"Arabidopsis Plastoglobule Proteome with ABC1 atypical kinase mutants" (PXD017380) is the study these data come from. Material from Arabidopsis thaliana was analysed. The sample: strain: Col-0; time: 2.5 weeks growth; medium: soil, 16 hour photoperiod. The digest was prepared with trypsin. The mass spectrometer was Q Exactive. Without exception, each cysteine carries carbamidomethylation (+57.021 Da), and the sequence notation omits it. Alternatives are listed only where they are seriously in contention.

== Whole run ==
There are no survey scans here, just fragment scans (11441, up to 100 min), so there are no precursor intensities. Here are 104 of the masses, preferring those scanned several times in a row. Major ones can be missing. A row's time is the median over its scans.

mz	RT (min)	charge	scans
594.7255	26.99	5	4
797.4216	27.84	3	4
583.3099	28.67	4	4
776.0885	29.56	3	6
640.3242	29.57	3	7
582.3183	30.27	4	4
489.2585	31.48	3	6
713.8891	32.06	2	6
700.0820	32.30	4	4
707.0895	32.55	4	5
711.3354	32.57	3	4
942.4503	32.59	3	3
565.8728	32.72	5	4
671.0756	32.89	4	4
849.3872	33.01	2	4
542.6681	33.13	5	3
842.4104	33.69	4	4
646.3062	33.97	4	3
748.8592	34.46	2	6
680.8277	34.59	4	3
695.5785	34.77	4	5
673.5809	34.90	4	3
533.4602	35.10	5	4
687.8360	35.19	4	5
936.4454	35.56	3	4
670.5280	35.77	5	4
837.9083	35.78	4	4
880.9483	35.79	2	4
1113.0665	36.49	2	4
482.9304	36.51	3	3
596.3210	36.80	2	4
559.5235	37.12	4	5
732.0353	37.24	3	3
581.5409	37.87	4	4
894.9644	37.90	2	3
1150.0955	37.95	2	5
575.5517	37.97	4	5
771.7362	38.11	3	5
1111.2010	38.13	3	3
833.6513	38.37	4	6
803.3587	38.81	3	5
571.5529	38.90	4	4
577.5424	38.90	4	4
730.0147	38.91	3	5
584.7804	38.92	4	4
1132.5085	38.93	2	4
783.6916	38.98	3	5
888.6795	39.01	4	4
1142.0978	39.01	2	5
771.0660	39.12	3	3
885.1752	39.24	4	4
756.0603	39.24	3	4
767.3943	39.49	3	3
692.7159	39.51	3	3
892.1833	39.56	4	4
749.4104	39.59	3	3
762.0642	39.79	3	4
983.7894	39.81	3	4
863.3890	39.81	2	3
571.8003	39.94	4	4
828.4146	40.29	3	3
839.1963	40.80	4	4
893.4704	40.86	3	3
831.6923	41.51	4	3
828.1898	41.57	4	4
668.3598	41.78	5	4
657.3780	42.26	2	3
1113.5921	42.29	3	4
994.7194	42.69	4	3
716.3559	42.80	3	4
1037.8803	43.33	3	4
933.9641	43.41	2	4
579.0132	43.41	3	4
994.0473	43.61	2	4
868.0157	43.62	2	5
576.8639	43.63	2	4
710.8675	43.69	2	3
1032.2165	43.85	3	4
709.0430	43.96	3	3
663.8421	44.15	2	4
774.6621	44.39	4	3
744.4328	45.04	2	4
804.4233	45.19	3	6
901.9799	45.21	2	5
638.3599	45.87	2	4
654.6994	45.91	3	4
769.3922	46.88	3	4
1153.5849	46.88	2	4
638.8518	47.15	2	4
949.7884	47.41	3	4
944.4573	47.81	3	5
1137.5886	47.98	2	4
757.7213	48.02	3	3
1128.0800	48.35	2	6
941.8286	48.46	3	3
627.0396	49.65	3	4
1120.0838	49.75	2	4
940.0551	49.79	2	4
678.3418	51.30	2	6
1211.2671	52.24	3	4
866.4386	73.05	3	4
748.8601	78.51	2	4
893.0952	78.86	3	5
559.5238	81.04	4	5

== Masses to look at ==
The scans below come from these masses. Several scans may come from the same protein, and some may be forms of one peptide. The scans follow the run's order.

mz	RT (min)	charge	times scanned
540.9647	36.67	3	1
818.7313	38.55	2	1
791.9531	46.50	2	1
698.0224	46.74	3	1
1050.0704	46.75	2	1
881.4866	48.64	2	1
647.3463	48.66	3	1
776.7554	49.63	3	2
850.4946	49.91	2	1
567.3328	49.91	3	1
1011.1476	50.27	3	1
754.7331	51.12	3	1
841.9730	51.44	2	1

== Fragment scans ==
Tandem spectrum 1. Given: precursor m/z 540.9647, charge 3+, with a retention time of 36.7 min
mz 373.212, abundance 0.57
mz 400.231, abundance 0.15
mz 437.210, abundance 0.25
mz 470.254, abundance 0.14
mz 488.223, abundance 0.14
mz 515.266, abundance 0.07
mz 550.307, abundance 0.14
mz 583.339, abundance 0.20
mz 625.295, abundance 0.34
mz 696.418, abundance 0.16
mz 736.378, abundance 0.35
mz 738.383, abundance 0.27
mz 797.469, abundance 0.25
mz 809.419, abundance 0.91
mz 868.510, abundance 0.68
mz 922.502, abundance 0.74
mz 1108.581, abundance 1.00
ID: IATNIWIALHDPEK - probable, 90%
Protein: Protein ILITYHIA (ILA, F4I893)
Fragment ions: 373.21 is y3+, 515.27 is int. TNIW, 625.30 is y5+, 738.38 is y6+, 809.42 is y7+, 922.50 is y8+, 1108.58 is y9+

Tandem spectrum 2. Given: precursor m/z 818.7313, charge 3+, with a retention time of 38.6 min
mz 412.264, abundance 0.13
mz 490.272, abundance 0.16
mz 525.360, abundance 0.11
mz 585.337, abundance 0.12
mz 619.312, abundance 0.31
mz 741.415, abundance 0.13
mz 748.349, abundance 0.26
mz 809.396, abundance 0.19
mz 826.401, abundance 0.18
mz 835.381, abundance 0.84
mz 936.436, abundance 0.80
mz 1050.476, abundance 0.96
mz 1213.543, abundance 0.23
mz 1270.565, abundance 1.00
ID: LQVALESLEAEGYNTSEESEVR with an M+1 precursor - probable, 90%
Protein: K(+) efflux antiporter 2, chloroplastic (KEA2, O65272)
Fragment ions: 412.26 is b4+, 490.27 is y4+, 619.31 is y5+, 741.42 is b7+, 748.35 is y6+, 835.38 is y7+, 936.44 is y8+, 1050.48 is y9+, 1213.54 is y10+, 1270.57 is y11+

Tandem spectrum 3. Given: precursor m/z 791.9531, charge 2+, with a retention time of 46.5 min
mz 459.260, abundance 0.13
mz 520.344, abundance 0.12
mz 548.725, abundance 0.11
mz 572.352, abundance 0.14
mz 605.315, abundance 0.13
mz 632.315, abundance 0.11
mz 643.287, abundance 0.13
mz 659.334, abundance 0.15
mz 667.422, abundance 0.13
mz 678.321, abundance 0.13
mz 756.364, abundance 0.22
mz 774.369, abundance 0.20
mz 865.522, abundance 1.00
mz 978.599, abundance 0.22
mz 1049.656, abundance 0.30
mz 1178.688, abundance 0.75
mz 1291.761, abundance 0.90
ID: YQIEALPTFILFK - secure, 99%
Protein: Thioredoxin Y2, chloroplastic (At1g43560, Q8L7S9)
Fragment ions: 459.26 is int. LPTF, 520.34 is y4+, 667.42 is y5+, 865.52 is y7+, 978.60 is y8+, 1049.66 is y9+, 1178.69 is y10+, 1291.76 is y11+

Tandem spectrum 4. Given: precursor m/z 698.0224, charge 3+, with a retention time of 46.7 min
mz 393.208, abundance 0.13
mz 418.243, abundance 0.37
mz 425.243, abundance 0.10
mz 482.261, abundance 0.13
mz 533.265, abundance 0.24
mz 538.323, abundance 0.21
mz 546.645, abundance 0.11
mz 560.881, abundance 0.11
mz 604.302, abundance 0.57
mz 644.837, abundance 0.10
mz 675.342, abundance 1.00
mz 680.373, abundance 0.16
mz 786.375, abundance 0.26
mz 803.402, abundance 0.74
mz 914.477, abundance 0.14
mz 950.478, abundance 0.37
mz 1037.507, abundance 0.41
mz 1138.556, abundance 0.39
ID: IDPLVGDLMTSFQAADSGVR - probable, 90%
Protein: Protein ILITYHIA (ILA, F4I893)
Fragment ions: 418.24 is y4+, 425.24 is int. DPLV, 482.26 is int. PLVGD, 533.27 is y5+, 538.32 is b5+, 604.30 is y6+, 675.34 is y7+, 786.38 is y8-NH3+, 803.40 is y8+, 950.48 is y9+, 1037.51 is y10+, 1138.56 is y11+

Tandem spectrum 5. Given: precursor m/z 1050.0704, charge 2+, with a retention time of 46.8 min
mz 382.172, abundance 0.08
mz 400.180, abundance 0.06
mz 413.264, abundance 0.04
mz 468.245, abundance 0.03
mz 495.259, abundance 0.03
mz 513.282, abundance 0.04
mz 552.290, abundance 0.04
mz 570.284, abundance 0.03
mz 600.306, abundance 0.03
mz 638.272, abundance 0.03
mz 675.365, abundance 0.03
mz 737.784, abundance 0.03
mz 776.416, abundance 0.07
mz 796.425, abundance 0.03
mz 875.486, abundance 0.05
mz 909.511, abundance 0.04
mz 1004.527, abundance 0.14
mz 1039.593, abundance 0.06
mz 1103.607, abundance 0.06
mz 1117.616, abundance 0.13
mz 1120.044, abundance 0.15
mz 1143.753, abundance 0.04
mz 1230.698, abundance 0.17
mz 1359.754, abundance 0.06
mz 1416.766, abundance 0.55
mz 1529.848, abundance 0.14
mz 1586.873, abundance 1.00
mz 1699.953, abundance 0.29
ID: EQAAIGLGELIEVTSEQALK - secure, 99%
Protein: Protein ILITYHIA (ILA, F4I893)
Fragment ions: 382.17 is b4-H2O+, 400.18 is b4+, 495.26 is b5-H2O+, 570.28 is b6+, 675.37 is y6+, 776.42 is y7+, 875.49 is y8+, 1004.53 is y9+, 1117.62 is y10+, 1230.70 is y11+, 1359.75 is y12+, 1416.77 is y13+, 1529.85 is y14+, 1586.87 is y15+, 1699.95 is y16+

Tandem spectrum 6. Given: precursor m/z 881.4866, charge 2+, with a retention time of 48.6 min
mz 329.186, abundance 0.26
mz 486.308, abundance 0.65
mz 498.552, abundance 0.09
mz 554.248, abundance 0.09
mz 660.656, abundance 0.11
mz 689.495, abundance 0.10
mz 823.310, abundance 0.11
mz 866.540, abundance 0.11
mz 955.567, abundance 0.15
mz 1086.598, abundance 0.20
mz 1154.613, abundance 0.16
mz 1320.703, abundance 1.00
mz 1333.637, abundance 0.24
ID: SQLLSFMDQLIPTIR - probable, 90%
Protein: Protein ILITYHIA (ILA, F4I893)
Fragment ions: 329.19 is b3+, 486.31 is y4+, 955.57 is y8+, 1086.60 is y9+, 1320.70 is y11+

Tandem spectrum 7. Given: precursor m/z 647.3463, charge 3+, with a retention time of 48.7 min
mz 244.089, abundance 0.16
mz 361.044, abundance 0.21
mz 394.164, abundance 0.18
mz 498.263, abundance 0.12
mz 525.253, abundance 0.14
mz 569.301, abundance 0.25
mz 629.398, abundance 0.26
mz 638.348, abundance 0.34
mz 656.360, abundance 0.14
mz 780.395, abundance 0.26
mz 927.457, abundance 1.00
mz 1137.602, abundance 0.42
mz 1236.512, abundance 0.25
ID: ENVSLLFPIFENYLNK - probable, 90%
Protein: Protein ILITYHIA (ILA, F4I893)
Fragment ions: 244.09 is b2+, 569.30 is y9++, 638.35 is b6-H2O+, 656.36 is b6+, 780.40 is y6+, 927.46 is y7+, 1137.60 is y9+

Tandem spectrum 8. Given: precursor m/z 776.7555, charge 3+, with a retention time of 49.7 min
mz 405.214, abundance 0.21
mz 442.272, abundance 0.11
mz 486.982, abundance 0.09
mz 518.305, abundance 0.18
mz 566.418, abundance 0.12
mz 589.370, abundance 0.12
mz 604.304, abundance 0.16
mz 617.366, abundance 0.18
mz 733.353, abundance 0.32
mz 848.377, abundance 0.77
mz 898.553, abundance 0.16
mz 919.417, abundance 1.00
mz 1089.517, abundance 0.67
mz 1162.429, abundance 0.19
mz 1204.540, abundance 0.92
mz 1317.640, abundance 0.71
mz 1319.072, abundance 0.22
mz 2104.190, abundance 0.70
ID: YLQLVLPAILDGLADENESVR - secure, 99%
Protein: Protein ILITYHIA (ILA, F4I893)
Fragment ions: 405.21 is b3+, 518.31 is b4+, 589.37 is a5+, 604.30 is y5+, 617.37 is b5+, 733.35 is y6+, 848.38 is y7+, 898.55 is b8+, 919.42 is y8+, 1089.52 is y10+, 1204.54 is y11+, 1317.64 is y12+

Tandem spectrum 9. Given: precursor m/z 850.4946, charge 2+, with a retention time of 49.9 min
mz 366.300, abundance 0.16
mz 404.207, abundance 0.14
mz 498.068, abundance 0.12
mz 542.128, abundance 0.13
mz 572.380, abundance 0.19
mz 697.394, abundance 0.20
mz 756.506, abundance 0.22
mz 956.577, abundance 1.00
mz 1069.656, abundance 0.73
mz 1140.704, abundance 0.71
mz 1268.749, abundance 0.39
ID: GGIGFQAIAEALGLAAIK - probable, 90%
Protein: K(+) efflux antiporter 2, chloroplastic (KEA2, O65272)
Fragment ions: 572.38 is y6+, 756.51 is y8+, 956.58 is y10+, 1069.66 is y11+, 1140.70 is y12+, 1268.75 is y13+

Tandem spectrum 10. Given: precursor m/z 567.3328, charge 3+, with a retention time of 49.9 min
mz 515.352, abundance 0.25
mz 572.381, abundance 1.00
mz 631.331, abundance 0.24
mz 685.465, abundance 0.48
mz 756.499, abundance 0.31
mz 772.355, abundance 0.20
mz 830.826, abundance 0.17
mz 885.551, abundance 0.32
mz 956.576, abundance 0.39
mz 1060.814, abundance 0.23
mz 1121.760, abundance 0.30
The same neutral mass as scan 9, at another charge and at about the same time. Recurring here: that scan's y6+, y8+ and y10+.
ID: GGIGFQAIAEALGLAAIK - probable, 90%
Protein: K(+) efflux antiporter 2, chloroplastic (KEA2, O65272)
Fragment ions: 515.35 is y5+, 572.38 is y6+, 631.33 is b7+, 685.47 is y7+, 756.50 is y8+, 885.55 is y9+, 956.58 is y10+

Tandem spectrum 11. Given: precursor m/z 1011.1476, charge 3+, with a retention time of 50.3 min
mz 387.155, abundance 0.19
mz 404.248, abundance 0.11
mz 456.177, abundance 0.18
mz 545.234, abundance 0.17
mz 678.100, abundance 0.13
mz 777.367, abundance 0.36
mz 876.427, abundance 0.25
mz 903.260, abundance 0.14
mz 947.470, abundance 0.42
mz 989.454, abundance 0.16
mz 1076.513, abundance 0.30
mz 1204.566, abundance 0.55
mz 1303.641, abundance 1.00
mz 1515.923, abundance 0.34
ID: DEAASAWNDVNQTLNVVQEAVDEESVAK - probable, 90%
Protein: K(+) efflux antiporter 2, chloroplastic (KEA2, O65272)
Fragment ions: 387.16 is b4+, 404.25 is y4+, 456.18 is b5-H2O+, 777.37 is y7+, 876.43 is y8+, 947.47 is y9+, 1076.51 is y10+, 1204.57 is y11+, 1303.64 is y12+

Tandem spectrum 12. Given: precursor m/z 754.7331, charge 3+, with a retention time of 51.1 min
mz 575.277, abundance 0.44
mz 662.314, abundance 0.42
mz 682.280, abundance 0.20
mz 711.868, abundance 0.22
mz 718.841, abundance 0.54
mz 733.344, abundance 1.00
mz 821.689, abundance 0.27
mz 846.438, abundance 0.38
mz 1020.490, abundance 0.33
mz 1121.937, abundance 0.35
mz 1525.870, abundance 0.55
ID: EIMPILMSTLISSLASPSSER - probable, 90%
Protein: Protein ILITYHIA (ILA, F4I893)
Fragment ions: 575.28 is y5+, 662.31 is y6+, 733.34 is y7+, 846.44 is y8+, 1020.49 is y10+

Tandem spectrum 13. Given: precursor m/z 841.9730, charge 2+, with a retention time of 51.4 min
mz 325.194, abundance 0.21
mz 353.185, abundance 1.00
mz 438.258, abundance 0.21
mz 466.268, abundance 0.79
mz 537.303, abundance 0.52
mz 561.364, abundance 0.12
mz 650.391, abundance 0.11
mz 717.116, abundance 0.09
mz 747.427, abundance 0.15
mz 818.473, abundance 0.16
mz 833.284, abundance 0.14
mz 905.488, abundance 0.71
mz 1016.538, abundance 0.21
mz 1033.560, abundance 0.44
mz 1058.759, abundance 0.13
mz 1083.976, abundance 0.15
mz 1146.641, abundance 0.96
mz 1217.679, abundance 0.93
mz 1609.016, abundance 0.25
ID: [-17.0265]-QGIALALQSAADVLTTK - secure, 99%
Protein: Protein ILITYHIA (ILA, F4I893)
Fragment ions: 353.19 is b4+, 466.27 is b5+, 537.30 is b6+, 561.36 is y5+, 650.39 is b7+, 747.43 is y7+, 818.47 is y8+, 905.49 is y9+, 1016.54 is y10-NH3+, 1033.56 is y10+, 1146.64 is y11+, 1217.68 is y12+

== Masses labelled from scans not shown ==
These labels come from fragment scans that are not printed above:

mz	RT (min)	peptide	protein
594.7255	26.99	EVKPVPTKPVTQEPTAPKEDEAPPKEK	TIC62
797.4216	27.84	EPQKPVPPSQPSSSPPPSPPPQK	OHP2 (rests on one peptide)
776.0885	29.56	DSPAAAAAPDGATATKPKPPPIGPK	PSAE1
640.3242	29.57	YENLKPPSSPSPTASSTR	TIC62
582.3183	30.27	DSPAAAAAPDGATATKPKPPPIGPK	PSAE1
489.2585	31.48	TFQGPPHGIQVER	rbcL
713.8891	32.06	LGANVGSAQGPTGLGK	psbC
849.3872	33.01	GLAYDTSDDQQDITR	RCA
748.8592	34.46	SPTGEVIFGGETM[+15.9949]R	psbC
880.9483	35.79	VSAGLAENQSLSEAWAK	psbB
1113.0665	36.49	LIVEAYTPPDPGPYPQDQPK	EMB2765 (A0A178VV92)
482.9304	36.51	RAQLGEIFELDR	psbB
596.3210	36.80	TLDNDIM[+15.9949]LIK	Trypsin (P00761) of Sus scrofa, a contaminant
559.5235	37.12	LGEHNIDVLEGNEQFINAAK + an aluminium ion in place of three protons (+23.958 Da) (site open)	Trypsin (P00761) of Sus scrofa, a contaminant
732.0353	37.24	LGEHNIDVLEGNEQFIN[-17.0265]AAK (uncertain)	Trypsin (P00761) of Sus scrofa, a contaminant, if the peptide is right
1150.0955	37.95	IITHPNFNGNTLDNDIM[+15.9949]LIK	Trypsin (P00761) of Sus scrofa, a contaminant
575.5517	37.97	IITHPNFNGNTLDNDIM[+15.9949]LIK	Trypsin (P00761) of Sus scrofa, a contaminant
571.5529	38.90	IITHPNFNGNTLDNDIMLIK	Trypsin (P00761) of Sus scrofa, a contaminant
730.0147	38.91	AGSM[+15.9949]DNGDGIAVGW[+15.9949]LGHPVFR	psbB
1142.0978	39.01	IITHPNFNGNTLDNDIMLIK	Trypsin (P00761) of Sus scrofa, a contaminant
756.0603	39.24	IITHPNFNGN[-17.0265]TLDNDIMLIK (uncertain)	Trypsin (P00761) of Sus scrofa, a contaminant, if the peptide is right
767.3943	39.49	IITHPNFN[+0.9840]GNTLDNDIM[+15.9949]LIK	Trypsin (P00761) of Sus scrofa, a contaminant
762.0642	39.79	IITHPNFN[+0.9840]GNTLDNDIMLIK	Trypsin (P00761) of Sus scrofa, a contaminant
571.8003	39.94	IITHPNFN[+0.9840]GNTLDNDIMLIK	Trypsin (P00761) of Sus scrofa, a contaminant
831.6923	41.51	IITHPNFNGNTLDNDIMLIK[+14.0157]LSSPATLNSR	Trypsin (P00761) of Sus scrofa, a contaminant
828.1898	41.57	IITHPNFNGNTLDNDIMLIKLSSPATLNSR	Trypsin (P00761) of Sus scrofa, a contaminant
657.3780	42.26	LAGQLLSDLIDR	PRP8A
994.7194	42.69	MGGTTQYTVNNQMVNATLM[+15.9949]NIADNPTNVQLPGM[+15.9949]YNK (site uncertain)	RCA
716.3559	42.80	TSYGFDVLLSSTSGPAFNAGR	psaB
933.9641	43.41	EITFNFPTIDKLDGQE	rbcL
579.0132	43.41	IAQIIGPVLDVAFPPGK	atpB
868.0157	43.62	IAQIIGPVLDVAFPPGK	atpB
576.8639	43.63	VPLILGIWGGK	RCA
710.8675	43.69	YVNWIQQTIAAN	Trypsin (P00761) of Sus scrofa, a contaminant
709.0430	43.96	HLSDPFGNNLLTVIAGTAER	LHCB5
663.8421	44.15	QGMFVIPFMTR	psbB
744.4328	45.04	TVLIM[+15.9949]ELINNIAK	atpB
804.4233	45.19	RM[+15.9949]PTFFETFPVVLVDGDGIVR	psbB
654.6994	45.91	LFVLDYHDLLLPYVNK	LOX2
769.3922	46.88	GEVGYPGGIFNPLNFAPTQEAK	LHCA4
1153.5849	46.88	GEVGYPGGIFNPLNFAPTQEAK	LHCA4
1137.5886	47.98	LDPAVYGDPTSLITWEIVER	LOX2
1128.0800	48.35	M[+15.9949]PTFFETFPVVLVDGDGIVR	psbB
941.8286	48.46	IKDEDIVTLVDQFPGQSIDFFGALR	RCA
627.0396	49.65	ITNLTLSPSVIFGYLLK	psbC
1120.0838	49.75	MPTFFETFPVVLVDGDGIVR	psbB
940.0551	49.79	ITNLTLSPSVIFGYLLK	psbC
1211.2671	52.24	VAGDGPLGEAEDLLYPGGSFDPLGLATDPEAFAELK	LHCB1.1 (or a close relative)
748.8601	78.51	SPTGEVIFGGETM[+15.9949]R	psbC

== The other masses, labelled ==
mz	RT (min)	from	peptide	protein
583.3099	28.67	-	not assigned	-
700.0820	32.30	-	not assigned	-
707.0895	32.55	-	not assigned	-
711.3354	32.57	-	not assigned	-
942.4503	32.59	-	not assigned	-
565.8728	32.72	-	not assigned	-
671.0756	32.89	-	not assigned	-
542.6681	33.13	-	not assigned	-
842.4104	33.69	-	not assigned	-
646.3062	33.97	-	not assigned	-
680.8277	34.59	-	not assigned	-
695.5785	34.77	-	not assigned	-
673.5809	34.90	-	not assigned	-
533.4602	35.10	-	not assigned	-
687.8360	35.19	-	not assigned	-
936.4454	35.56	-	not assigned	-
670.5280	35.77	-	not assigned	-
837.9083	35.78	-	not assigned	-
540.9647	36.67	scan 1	IATNIWIALHDPEK	ILA
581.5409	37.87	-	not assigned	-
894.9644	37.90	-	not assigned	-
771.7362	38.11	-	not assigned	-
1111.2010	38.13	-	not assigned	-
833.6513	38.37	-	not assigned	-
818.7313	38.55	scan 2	LQVALESLEAEGYNTSEESEVR with an M+1 precursor	KEA2
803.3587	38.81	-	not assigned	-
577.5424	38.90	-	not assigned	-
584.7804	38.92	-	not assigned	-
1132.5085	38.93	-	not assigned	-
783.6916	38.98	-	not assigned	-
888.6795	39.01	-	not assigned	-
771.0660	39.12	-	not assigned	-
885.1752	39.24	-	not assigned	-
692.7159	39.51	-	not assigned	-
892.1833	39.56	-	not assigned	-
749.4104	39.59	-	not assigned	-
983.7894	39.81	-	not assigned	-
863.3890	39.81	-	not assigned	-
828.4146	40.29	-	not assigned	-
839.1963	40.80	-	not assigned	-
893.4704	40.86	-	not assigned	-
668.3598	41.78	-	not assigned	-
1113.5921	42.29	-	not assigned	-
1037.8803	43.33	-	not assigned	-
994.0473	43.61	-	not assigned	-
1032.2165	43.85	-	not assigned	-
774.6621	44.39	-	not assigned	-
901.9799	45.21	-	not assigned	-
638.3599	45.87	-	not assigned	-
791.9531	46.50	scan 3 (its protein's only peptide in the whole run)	YQIEALPTFILFK	At1g43560 (rests on one peptide)
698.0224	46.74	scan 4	IDPLVGDLMTSFQAADSGVR	ILA
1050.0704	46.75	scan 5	EQAAIGLGELIEVTSEQALK	ILA
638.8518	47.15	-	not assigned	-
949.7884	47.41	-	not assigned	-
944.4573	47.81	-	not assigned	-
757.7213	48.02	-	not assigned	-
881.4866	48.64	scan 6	SQLLSFMDQLIPTIR	ILA
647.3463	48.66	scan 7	ENVSLLFPIFENYLNK	ILA
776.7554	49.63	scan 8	YLQLVLPAILDGLADENESVR	ILA
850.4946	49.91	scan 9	GGIGFQAIAEALGLAAIK	KEA2
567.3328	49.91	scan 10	GGIGFQAIAEALGLAAIK	KEA2
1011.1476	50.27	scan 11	DEAASAWNDVNQTLNVVQEAVDEESVAK	KEA2
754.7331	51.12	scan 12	EIMPILMSTLISSLASPSSER	ILA
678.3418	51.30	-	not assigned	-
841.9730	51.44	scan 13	[-17.0265]-QGIALALQSAADVLTTK	ILA
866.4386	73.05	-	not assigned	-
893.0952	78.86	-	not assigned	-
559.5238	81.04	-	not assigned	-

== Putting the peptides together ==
- Scans 1, 4, 5, 6, 7, 8, 12 and 13: 8 peptides of Protein ILITYHIA (ILA, F4I893). These scans cover residues 1160-1173, 1257-1273, 1312-1327, 1802-1822, 1949-1969, 2025-2039, 2315-2334 and 2415-2434 of its 2696 residues.
- Scans 2, 9, 10 and 11: 3 peptides of K(+) efflux antiporter 2, chloroplastic (KEA2, O65272). These scans cover residues 183-210, 227-248 and 741-758 of its 1174 residues.